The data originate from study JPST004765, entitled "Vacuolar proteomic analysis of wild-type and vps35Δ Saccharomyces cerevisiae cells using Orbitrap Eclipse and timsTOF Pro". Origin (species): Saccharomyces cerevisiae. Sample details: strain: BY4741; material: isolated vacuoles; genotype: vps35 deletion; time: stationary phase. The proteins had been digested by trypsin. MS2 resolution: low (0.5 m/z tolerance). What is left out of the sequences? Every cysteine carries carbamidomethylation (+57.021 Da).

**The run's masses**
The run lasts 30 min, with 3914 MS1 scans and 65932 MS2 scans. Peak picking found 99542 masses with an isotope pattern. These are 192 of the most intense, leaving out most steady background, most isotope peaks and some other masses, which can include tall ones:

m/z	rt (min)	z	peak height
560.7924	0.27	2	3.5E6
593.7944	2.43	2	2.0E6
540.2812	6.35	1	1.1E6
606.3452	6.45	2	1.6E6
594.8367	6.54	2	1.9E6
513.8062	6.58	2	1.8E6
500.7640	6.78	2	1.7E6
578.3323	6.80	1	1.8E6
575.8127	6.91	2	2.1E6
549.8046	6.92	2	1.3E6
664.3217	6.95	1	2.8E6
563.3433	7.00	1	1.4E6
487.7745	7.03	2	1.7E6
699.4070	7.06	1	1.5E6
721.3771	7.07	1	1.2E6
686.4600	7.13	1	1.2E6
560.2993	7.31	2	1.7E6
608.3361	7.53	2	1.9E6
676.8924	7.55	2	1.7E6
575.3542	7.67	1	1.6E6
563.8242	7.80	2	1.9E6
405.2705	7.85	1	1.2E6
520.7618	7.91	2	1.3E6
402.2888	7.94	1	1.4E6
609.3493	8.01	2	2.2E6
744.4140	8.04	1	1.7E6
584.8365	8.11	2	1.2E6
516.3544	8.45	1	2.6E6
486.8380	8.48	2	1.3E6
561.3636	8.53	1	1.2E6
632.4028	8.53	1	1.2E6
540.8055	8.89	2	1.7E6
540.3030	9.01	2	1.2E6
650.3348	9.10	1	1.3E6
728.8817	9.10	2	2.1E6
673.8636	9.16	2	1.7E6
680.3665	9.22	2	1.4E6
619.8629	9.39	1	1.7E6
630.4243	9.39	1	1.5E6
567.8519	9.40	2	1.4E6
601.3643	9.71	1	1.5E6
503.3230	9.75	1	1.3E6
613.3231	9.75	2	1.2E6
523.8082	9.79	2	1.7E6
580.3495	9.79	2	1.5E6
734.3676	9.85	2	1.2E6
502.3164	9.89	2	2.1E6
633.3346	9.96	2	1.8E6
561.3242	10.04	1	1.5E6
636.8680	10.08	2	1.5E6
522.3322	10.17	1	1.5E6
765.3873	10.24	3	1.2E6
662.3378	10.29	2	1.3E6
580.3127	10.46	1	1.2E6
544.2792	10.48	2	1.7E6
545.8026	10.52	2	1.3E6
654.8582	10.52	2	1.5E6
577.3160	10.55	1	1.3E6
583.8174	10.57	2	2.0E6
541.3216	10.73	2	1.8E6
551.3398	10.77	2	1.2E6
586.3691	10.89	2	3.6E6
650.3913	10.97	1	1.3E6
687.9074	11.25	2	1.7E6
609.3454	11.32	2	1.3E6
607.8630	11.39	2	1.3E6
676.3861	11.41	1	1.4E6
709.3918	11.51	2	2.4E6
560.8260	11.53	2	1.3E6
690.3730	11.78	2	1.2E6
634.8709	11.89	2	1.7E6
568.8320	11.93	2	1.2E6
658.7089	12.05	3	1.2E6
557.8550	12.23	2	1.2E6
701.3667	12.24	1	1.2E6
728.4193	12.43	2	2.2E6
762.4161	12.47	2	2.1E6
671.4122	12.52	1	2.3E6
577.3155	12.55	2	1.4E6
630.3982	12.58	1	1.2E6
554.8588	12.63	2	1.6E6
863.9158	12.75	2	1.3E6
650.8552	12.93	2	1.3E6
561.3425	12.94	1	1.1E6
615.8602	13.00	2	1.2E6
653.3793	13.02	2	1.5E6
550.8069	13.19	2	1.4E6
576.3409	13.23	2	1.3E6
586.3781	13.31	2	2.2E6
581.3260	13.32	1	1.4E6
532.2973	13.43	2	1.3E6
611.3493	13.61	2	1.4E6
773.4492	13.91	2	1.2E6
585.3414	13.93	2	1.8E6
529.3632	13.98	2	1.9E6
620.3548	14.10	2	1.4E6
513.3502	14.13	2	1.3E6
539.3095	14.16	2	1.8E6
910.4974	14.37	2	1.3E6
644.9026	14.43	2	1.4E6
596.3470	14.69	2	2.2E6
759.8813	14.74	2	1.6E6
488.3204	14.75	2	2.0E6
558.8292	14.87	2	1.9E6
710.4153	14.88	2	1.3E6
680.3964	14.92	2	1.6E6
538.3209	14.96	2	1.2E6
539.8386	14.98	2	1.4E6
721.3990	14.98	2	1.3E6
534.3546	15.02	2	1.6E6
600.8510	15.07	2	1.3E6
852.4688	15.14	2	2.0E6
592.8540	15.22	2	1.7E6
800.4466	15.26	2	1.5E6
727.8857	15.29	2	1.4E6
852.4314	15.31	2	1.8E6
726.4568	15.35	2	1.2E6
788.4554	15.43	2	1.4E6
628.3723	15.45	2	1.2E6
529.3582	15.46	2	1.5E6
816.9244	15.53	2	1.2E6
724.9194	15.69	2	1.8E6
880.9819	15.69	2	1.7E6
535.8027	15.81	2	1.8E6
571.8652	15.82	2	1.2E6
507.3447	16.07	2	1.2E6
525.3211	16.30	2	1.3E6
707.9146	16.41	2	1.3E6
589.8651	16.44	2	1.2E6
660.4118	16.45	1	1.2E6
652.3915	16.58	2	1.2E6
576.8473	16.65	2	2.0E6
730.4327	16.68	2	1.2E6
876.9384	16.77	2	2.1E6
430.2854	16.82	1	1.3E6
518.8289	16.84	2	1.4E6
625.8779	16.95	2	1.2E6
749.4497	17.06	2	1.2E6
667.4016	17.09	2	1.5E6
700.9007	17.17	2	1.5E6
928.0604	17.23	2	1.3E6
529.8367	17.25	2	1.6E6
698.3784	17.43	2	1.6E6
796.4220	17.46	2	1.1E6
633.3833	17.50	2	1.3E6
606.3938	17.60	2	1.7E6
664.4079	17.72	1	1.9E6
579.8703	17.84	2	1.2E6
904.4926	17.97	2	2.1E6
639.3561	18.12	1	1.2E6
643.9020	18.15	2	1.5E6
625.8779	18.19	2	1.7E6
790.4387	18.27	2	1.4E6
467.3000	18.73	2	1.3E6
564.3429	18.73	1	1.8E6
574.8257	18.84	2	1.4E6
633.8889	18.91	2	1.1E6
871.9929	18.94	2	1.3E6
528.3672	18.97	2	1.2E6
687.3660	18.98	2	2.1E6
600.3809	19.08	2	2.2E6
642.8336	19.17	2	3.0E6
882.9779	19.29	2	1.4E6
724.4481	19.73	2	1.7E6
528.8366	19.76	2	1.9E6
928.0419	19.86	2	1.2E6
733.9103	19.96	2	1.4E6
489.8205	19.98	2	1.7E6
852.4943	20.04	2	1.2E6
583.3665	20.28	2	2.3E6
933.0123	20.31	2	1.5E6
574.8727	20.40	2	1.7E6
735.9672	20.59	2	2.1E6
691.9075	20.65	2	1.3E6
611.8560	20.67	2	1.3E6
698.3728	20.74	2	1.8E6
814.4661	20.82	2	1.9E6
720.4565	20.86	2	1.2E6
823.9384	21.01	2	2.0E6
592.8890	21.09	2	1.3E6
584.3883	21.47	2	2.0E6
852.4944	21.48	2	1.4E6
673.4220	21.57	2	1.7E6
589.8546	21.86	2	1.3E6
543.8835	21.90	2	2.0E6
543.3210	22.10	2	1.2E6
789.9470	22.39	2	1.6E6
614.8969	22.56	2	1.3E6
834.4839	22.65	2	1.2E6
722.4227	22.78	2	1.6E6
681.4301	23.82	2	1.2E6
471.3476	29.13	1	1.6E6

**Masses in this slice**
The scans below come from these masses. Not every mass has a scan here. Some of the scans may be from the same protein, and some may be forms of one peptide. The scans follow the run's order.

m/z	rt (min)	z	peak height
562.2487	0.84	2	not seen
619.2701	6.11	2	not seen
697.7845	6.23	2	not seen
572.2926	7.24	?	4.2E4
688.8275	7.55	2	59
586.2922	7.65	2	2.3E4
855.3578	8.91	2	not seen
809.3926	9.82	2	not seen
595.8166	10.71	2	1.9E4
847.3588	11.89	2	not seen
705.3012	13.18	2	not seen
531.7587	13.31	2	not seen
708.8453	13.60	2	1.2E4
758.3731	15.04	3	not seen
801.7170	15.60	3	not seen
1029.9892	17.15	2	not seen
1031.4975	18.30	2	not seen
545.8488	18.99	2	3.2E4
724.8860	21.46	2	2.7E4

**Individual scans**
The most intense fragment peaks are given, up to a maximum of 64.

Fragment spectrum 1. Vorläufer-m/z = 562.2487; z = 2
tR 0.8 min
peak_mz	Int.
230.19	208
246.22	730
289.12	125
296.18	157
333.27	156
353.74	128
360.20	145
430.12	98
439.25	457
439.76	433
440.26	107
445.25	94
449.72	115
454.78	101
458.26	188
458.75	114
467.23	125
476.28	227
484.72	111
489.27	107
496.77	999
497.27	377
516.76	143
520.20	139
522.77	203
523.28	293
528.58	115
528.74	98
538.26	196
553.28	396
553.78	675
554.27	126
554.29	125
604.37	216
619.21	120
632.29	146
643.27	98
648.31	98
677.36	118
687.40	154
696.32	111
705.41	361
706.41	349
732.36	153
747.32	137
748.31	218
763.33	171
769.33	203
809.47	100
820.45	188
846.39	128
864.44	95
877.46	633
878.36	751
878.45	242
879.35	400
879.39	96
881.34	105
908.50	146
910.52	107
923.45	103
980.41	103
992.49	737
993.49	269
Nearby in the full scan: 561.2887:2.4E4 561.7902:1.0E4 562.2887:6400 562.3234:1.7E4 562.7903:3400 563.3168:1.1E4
Interpreted peaks: y2 = 246.22; y8(2+) = 439.25; y4-18 = 458.26; y4 = 476.28; y9(2+) = 496.77; b5 = 520.20; precursor-18(2+) = 553.28; y5 = 604.37; b6 = 648.31; y6-18 = 687.40; y6 = 705.41; b7 = 763.33; y7 = 820.45; y8 = 877.46; b8 = 878.36; y9 = 992.49; y9 isotope = 993.49
Peptide candidates: {"MDGDTKDDVK": "near certain"}
From: Eukaryotic translation initiation factor 5A-1 (HYP2, P23301)

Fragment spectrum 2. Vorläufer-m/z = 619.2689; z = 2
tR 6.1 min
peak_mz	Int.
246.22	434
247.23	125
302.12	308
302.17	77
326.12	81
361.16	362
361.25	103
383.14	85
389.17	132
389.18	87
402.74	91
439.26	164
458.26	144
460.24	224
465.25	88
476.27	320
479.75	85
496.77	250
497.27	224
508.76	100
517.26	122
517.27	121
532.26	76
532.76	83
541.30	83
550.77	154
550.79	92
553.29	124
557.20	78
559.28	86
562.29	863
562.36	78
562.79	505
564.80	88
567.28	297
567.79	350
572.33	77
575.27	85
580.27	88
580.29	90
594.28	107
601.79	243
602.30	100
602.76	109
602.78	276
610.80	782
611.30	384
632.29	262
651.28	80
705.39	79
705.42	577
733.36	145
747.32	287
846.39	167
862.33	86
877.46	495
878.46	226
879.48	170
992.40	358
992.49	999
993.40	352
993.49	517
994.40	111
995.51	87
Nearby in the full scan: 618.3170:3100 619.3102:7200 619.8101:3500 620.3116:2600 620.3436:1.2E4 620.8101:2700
Compared with scan 1, the neutral mass is about 114.04 Da heavier. Shared peaks include scan 1's y2, y4, y6, y8 and y9.
Interpreted peaks: y2 = 246.22; y3 = 361.25; y8(2+) or b8(2+) = 439.26; y4-18 = 458.26; y4 = 476.27; y9(2+) or b9(2+) = 496.77; y10(2+) = 562.29; y6 = 705.42; y8 = 877.46; y8 isotope = 878.46; y9 = 992.49; y9 isotope = 993.40
Peptide candidates: {"NMDGDTKDDVK": "near certain"}
From: Eukaryotic translation initiation factor 5A-1 (HYP2, P23301)

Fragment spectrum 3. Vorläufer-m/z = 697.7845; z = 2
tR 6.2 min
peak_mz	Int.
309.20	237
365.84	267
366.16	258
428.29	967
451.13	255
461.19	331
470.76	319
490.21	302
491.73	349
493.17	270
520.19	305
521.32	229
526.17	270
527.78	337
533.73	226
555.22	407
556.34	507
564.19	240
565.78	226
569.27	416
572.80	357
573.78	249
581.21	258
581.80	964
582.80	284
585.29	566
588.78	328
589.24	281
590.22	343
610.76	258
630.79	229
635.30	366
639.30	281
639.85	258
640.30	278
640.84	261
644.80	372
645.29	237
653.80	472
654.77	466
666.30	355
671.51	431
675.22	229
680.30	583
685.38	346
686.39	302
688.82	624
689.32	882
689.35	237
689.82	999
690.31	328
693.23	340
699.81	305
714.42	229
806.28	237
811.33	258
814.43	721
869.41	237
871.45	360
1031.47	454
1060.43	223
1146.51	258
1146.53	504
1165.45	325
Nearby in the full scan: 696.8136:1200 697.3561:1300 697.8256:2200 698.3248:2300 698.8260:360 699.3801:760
Interpreted peaks: b3-18 = 309.20; b4 = 428.29; b5 = 556.34; y5-17 = 564.19; y5 = 581.21; b6 = 685.38; precursor-18(2+) = 688.82; b7 = 814.43; b8 = 871.45; b9 = 1031.47; y10 = 1165.45
Peptide candidates: {"KTPTQEEGCNCA": "near certain"}
From: Copper transport protein CTR1 (CTR1, P49573)

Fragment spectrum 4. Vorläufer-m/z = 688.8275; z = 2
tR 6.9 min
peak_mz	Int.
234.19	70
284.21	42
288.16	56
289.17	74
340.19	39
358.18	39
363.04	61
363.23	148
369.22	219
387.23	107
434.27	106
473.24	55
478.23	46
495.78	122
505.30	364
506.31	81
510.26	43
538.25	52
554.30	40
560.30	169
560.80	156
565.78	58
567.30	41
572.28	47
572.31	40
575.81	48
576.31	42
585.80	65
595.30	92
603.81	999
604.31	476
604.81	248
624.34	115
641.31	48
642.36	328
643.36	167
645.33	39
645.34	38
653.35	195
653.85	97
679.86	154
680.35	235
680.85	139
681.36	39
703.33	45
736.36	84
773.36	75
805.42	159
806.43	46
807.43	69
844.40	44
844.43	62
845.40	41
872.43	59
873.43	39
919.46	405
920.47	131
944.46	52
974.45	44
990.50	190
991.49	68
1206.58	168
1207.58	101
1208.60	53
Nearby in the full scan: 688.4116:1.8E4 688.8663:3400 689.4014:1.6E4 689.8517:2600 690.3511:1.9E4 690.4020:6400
Interpreted peaks: y2 = 234.19; y3 = 363.23; b4-18 = 369.22; b4 = 387.23; y4 = 434.27; y9(2+) = 495.78; y5 = 505.30; y5 isotope = 506.31; b6-18 = 554.30; y10(2+) = 560.30; b6 = 572.28; y11(2+) = 603.81; y6-18 = 624.34; y6 = 642.36; y6 isotope = 643.36; y12(2+) = 653.35; precursor-18(2+) = 679.86; y7 = 805.42; y7 isotope = 806.43; a8 = 844.43; b8 = 872.43; b8 isotope = 873.43; y8 = 919.46; y8 isotope = 920.47; y9 = 990.50; y9 isotope = 991.49; y11 = 1206.58; y11 isotope = 1207.58
Peptide candidates: {"AVSEANYHAAESK": "near certain"}
From: EH domain-containing and endocytosis protein 1 (EDE1, P34216)

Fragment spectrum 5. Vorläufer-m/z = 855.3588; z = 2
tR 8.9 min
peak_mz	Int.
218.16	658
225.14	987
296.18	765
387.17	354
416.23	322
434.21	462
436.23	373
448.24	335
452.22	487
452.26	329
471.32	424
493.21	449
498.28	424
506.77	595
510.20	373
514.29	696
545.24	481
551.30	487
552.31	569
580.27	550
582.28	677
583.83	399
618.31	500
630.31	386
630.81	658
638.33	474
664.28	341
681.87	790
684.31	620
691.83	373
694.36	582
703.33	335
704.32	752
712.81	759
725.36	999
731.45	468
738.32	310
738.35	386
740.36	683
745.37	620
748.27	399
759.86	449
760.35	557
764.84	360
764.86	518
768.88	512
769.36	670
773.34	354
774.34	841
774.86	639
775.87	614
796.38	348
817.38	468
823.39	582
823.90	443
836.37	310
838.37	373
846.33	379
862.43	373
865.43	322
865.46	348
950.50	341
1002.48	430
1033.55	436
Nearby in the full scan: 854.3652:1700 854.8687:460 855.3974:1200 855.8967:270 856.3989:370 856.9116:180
Interpreted peaks: y2 = 218.16; b2 = 225.14; b3 = 296.18; y4 = 452.22; b6 = 551.30; y5 = 580.27; b7 = 638.33; b8 = 725.36; y7 = 838.37; precursor-18(2+) = 846.33
Peptide candidates: {"HSAPGTSSFEEQM(ox)SAQ": "near certain"}
From: Coatomer subunit alpha (COP1, P53622)

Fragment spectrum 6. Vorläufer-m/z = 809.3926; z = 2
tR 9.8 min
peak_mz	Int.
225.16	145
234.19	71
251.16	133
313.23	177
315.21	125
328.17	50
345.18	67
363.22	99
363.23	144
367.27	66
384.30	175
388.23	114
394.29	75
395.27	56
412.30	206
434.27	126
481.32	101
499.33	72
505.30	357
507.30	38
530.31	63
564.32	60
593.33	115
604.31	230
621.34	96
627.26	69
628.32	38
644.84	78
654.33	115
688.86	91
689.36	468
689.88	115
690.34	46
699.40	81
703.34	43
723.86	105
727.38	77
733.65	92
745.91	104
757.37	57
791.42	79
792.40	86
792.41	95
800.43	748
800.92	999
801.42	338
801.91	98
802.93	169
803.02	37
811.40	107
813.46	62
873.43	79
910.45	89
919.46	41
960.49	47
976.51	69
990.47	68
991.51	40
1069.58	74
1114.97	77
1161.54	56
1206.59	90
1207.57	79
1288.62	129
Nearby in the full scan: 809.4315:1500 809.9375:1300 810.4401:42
Against scan 4, this peptide measures about 241.13 Da heavier. The peaks in common include scan 4's y2, y3, y4, y5, y8, y9 and y11. Moved by the same mass: that scan's b6 to 813.46 (b8 here).
Interpreted peaks: b2-17 = 225.16; y2 = 234.19; b3 = 313.23; y3-18 = 345.18; y3 = 363.23; a4 = 384.30; b4-18 = 394.29; b4 = 412.30; y4 = 434.27; b5-18 = 481.32; b5 = 499.33; y5 = 505.30; y13(2+) = 688.86; b7 = 699.40; precursor-18(2+) = 800.43; b8 = 813.46; y8 = 919.46; b9 = 976.51; y9 = 990.47; y9 isotope = 991.51; y11 = 1206.59; y11 isotope = 1207.57; y12-17 = 1288.62
Peptide candidates: {"QLAVSEANYHAAESK": "near certain"}
From: EH domain-containing and endocytosis protein 1 (EDE1, P34216)

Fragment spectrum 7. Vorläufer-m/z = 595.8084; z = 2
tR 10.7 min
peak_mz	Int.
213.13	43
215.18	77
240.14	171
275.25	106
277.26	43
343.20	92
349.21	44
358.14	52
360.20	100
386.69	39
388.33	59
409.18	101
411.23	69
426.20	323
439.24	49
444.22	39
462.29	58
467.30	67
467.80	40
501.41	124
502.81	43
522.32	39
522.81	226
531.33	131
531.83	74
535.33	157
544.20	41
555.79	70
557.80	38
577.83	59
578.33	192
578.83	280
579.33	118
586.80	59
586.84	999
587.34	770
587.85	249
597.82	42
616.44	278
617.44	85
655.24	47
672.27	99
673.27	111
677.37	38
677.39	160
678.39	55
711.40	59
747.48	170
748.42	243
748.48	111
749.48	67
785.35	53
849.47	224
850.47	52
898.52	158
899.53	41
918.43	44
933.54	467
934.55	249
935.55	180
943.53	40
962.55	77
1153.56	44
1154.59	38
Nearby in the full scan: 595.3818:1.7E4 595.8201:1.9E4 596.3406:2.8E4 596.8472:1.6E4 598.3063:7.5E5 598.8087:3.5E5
Interpreted peaks: b2-18 = 240.14; y2 = 275.25; y3 = 388.33; b4-18 = 426.20; b4 = 444.22; y8(2+) = 467.30; y4 = 501.41; y9(2+) = 531.33; precursor-18(2+) = 586.84; y5 = 616.44; y5 isotope = 617.44; b6-18 = 672.27; b6-17 = 673.27; y6 = 747.48; b7-18 = 785.35; b8-18 = 898.52; y8 = 933.54; y8 isotope = 934.55
Peptide candidates: {"EQGEMDIIKK": "near certain"}
From: Altered inheritance of mitochondria protein 41, mitochondrial (AIM41, Q12032)

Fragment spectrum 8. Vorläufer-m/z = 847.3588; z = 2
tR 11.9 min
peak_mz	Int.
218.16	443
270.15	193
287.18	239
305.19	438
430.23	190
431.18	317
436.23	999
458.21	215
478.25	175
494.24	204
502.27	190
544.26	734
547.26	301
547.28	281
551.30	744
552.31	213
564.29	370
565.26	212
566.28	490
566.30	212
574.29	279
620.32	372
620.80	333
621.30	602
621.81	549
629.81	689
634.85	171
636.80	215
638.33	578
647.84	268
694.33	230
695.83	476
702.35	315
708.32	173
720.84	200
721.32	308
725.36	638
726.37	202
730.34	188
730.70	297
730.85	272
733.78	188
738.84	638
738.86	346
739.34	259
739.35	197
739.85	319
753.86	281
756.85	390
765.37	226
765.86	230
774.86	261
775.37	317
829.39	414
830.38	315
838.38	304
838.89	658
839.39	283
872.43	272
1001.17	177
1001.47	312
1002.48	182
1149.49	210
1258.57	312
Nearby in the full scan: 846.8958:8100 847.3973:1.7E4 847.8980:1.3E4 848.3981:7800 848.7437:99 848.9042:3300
Relative to scan 5, the neutral mass is about 16.00 Da lighter. The peaks in common include that scan's b6, b7, b8 and y2. Moved by the same mass: scan 5's y4 to 436.23, y5 to 564.29.
Interpreted peaks: y2 = 218.16; y3-18 = 287.18; y3 = 305.19; y4 = 436.23; y5-17 = 547.28; b6 = 551.30; b6 isotope = 552.31; y5 = 564.29; b7-18 = 620.32; b12(2+) = 629.81; b7 = 638.33; b8 = 725.36; b8 isotope = 726.37; b14(2+) = 738.84; precursor-18(2+) = 838.38; b9 = 872.43; b10 = 1001.47; b10 isotope = 1002.48; b12 = 1258.57
Peptide candidates: {"HSAPGTSSFEEQMSAQ": "near certain"}
From: Coatomer subunit alpha (COP1, P53622)

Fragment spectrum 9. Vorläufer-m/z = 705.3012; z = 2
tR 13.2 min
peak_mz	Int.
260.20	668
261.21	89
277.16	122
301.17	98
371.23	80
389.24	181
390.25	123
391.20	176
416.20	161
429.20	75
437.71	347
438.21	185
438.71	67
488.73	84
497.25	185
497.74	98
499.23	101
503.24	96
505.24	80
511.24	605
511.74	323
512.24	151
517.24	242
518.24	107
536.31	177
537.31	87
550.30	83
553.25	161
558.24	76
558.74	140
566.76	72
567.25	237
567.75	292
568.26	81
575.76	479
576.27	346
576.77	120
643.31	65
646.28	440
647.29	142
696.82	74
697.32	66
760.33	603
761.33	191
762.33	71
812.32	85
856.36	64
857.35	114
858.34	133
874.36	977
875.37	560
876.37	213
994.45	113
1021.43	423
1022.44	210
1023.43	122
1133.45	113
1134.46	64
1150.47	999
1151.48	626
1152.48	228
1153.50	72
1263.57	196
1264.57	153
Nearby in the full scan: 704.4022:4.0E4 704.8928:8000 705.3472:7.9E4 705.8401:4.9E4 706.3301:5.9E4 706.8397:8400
Interpreted peaks: y2 = 260.20; b2 = 301.17; y3-18 = 371.23; y3 = 389.24; b3 = 416.20; b7(2+) = 437.71; b4-18 = 499.23; b8(2+) = 511.24; b4 = 517.24; y4 = 536.31; b9-18(2+) = 566.76; b9(2+) = 575.76; b5 = 646.28; b5 isotope = 647.29; b6 = 760.33; b6 isotope = 761.33; b7-18 = 856.36; b7-17 = 857.35; b7 = 874.36; b7 isotope = 875.37; y8 = 994.45; b8 = 1021.43; b8 isotope = 1022.44; b9-17 = 1133.45; b9-17 isotope = 1134.46; b9 = 1150.47; b9 isotope = 1151.48; b10 = 1263.57; b10 isotope = 1264.57
Peptide candidates: {"HYDTENNFEIQ": "near certain"}
From: Copper transport protein CTR1 (CTR1, P49573)

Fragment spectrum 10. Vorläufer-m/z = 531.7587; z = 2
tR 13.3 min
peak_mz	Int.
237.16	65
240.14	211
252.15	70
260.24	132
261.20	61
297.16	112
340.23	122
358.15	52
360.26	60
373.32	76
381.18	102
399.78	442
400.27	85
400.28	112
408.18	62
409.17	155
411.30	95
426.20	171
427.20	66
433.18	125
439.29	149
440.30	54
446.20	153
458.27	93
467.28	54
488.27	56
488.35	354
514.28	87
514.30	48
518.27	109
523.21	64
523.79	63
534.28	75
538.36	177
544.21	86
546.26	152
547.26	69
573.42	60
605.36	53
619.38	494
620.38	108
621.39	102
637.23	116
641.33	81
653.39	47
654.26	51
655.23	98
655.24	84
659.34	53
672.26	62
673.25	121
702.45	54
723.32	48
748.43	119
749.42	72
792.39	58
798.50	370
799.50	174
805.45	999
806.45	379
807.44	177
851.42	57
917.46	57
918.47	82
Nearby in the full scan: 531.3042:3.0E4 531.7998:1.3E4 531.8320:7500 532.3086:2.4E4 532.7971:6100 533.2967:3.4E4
Against scan 7, this peptide measures about 128.10 Da lighter. Shifted by that mass: scan 7's y3 to 260.24 (y2 here), y4 to 373.32 (y3 here), y5 to 488.35 (y4 here), y6 to 619.38 (y5 here), y8 to 805.45 (y7 here).
Interpreted peaks: b2-18 = 240.14; y2 = 260.24; b3-18 = 297.16; y3 = 373.32; b4-18 = 426.20; y8(2+) = 467.28; y4 = 488.35; y5 = 619.38; y5 isotope = 620.38; b6-18 = 672.26; b6-17 = 673.25; y6 = 748.43; y6 isotope = 749.42; y7 = 805.45; y7 isotope = 806.45
Peptide candidates: {"EQGEMDIIK": "near certain"}
From: Altered inheritance of mitochondria protein 41, mitochondrial (AIM41, Q12032)

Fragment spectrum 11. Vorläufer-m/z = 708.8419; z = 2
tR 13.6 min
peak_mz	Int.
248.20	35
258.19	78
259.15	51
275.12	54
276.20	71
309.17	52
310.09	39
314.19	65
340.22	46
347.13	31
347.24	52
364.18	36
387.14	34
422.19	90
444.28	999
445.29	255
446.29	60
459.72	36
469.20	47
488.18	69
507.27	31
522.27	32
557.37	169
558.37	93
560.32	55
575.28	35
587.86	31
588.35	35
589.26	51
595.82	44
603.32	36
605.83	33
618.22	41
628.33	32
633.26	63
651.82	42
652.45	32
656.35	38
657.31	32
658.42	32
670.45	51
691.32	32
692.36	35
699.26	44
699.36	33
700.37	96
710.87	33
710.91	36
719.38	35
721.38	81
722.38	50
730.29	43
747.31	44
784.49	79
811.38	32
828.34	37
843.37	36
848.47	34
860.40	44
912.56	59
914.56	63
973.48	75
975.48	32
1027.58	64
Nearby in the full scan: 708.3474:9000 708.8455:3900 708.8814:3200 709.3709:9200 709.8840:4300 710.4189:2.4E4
Interpreted peaks: y2-18 = 258.19; y2 = 276.20; y3 = 347.24; y4 = 444.28; y4 isotope = 445.29; b5-17 = 488.18; y5 = 557.37; b6 = 633.26; y6-18 = 652.45; y6 = 670.45; b7-17 = 730.29; b7 = 747.31; y7 = 784.49; b8-17 = 843.37; b8 = 860.40; y8 = 912.56; b9 = 973.48; y9 = 1027.58
Peptide candidates: {"SGNMDQNLLPAEK": "near certain"}
From: Copper transport protein CTR1 (CTR1, P49573)

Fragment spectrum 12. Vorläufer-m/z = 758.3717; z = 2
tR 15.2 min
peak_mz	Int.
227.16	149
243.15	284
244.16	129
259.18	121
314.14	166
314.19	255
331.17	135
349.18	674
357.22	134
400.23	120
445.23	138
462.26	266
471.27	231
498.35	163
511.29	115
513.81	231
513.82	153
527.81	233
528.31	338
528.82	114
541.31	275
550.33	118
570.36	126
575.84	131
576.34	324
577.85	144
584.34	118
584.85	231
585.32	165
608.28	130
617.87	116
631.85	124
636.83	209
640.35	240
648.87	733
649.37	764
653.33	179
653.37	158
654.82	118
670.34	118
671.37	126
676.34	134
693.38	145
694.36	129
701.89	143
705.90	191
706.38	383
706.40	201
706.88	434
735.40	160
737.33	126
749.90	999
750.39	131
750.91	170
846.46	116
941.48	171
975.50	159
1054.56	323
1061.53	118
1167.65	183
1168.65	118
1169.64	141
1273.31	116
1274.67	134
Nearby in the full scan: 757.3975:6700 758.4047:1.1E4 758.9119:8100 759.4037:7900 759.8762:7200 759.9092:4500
Interpreted peaks: b2 = 243.15; b3 = 314.19; y3-18 = 331.17; y3 = 349.18; a4 = 400.23; y4-17 = 445.23; y4 = 462.26; b5 = 541.31; b11(2+) = 648.87; b6-17 = 653.33; b6 = 670.34; y7 = 846.46; b8 = 941.48; y8 = 975.50; b9 = 1054.56; b10 = 1167.65; b10 isotope = 1168.65
Peptide candidates: {"NQANIERDILENS": "near certain"}
From: Copper transport protein CTR1 (CTR1, P49573)

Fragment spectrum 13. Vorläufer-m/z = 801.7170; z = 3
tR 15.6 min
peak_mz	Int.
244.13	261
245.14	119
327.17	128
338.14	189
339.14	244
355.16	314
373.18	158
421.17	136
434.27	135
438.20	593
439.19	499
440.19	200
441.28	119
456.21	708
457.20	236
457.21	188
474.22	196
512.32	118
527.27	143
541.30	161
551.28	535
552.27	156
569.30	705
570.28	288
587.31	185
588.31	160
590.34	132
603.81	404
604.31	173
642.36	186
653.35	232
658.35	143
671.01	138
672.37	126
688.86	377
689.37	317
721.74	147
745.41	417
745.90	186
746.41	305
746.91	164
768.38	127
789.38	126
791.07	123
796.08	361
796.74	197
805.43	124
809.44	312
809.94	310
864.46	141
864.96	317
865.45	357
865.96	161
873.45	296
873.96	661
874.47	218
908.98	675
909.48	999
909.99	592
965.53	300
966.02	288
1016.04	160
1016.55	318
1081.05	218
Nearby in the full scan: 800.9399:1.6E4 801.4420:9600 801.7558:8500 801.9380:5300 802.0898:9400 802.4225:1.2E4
Against scan 4, this peptide measures about 1026.49 Da heavier. The peaks in common include scan 4's y4, y6, y7, y11(2+) and y12(2+).
Interpreted peaks: b2 = 244.13; b3-18 = 355.16; b3 = 373.18; y4 = 434.27; b4-18 = 456.21; b4-18 isotope = 457.20; b4 = 474.22; b5-18 = 569.30; b5 = 587.31; b11-18(2+) = 590.34; y11(2+) = 603.81; y6 = 642.36; y12(2+) = 653.35; b6 = 658.35; y13(2+) = 688.86; y14(2+) = 745.41; b7-18 = 768.38; b15-18(2+) = 791.07; precursor-18(3+) = 796.08; y7 = 805.43; y15(2+) = 809.44; y16(2+) = 873.45; y17(2+) = 908.98; y18(2+) = 965.53; y19(2+) = 1016.04
Peptide candidates: {"ENETLAQQLAVSEANYHAAESK": "near certain"}
From: EH domain-containing and endocytosis protein 1 (EDE1, P34216)

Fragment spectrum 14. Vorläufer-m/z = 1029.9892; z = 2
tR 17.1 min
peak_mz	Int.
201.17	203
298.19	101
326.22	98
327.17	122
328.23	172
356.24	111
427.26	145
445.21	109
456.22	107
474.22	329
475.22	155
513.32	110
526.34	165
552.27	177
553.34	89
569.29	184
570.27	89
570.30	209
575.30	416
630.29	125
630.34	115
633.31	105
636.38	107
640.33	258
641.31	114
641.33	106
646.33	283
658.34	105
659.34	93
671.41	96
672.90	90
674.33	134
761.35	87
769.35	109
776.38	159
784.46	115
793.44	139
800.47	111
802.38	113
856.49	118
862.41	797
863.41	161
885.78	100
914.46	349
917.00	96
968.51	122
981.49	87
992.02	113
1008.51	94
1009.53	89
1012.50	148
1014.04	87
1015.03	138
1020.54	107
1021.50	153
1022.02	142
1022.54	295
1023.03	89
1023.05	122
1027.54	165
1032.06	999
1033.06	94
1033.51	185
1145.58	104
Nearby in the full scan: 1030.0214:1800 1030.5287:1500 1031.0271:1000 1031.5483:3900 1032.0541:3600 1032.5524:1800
Against scan 13, the neutral mass is about 344.17 Da lighter. Shared peaks include that scan's b4 and b6. Moved by the same mass, divided by the ion's charge: scan 13's y6 to 298.19 (y3 here), y18(2+) to 793.44 (y15(2+) here).
Interpreted peaks: y3 = 298.19; b3-17 = 356.24; b4-18 = 456.22; b4 = 474.22; b5-18 = 569.29; b5-17 = 570.30; y5 = 575.30; a6 = 630.29; b6-18 = 640.33; y6 = 646.33; b6 = 658.34; b7-17 = 769.35; y15(2+) = 793.44; y8 = 862.41; y8 isotope = 863.41; b8 = 914.46; b9 = 1027.54; y11 = 1145.58
Peptide candidates: {"ENETLAQQLAVSEANYHAA": "very likely"}
From: EH domain-containing and endocytosis protein 1 (EDE1, P34216)

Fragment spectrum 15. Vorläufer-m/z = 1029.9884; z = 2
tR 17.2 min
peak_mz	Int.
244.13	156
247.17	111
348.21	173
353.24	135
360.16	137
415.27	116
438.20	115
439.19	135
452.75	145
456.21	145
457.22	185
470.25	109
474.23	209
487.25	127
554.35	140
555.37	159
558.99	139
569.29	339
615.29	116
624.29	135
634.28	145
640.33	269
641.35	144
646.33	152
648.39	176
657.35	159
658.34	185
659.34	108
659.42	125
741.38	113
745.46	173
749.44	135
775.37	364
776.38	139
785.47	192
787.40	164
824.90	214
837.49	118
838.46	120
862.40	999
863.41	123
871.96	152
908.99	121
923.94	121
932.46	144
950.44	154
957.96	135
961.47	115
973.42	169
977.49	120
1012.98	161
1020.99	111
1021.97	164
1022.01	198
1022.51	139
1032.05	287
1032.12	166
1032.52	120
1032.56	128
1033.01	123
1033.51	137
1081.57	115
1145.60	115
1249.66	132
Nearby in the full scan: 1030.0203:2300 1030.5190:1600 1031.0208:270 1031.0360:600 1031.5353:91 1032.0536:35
Same precursor as scan 14 and at about the same time. Shared peaks include scan 14's b4, b6, y6, y8 and y11.
Interpreted peaks: b2 = 244.13; b4-18 = 456.21; b4-17 = 457.22; b4 = 474.23; b5-18 = 569.29; b6-18 = 640.33; y6 = 646.33; b6 = 658.34; y7 = 775.37; y7 isotope = 776.38; y8 = 862.40; y8 isotope = 863.41; y9 = 961.47; precursor-18(2+) = 1020.99; y10 = 1032.56; b10-17 = 1081.57; y11 = 1145.60
Peptide candidates: {"ENETLAQQLAVSEANYHAA": "near certain"}
From: EH domain-containing and endocytosis protein 1 (EDE1, P34216)

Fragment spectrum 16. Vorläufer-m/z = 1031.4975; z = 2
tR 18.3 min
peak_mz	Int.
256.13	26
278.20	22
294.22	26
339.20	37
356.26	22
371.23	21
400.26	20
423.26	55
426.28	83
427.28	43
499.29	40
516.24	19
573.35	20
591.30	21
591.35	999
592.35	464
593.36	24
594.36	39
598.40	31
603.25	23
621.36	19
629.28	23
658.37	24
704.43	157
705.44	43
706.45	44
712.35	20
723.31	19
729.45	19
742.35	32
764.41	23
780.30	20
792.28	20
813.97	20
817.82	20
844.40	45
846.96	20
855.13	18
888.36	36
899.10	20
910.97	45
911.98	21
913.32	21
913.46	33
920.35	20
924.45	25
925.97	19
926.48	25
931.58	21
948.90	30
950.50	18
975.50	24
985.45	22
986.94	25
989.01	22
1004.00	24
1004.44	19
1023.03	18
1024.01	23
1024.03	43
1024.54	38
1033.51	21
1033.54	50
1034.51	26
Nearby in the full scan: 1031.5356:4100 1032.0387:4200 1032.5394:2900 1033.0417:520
Interpreted peaks: y2 = 294.22; b3 = 371.23; y3 = 423.26; b4 = 499.29; y5-18 = 573.35; y5 = 591.35; y5 isotope = 592.35; y6 = 704.43; y6 isotope = 705.44; b8 = 888.36; y16(2+) = 910.97; y8 = 931.58; b9-18 = 985.45
Peptide candidates: {"LQEQSGNMDQNLLPAEKF": "very likely"}
From: Copper transport protein CTR1 (CTR1, P49573)

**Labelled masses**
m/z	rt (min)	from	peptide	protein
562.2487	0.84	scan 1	MDGDTKDDVK	HYP2
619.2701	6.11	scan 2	NMDGDTKDDVK	HYP2
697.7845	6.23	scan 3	KTPTQEEGCNCA	CTR1
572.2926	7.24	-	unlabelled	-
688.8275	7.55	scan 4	AVSEANYHAAESK	EDE1
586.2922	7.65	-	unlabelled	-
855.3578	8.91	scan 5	HSAPGTSSFEEQM(ox)SAQ	COP1
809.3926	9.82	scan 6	QLAVSEANYHAAESK	EDE1
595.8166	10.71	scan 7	EQGEMDIIKK	AIM41
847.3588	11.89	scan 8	HSAPGTSSFEEQMSAQ	COP1
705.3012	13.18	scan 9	HYDTENNFEIQ	CTR1
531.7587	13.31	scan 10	EQGEMDIIK	AIM41
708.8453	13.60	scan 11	SGNMDQNLLPAEK	CTR1
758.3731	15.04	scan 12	NQANIERDILENS	CTR1
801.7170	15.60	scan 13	ENETLAQQLAVSEANYHAAESK	EDE1
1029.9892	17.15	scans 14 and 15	ENETLAQQLAVSEANYHAA	EDE1
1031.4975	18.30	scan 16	LQEQSGNMDQNLLPAEKF	CTR1
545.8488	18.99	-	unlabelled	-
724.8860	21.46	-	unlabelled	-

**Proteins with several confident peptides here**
- Scans 1 and 2: 2 peptides of Eukaryotic translation initiation factor 5A-1 (HYP2, P23301). These scans cover residues 104-114 of its 157 residues.
- Scans 3, 9, 11, 12 and 16: 5 peptides of Copper transport protein CTR1 (CTR1, P49573). These scans cover residues 205-215, 355-366, 372-384 and 386-403 of its 406 residues.
- Scans 4, 6, 13, 14 and 15: 4 peptides of EH domain-containing and endocytosis protein 1 (EDE1, P34216). These scans cover residues 675-696 of its 1381 residues.
- Scans 7 and 10: 2 peptides of Altered inheritance of mitochondria protein 41, mitochondrial (AIM41, Q12032). These scans cover residues 105-114 of its 185 residues.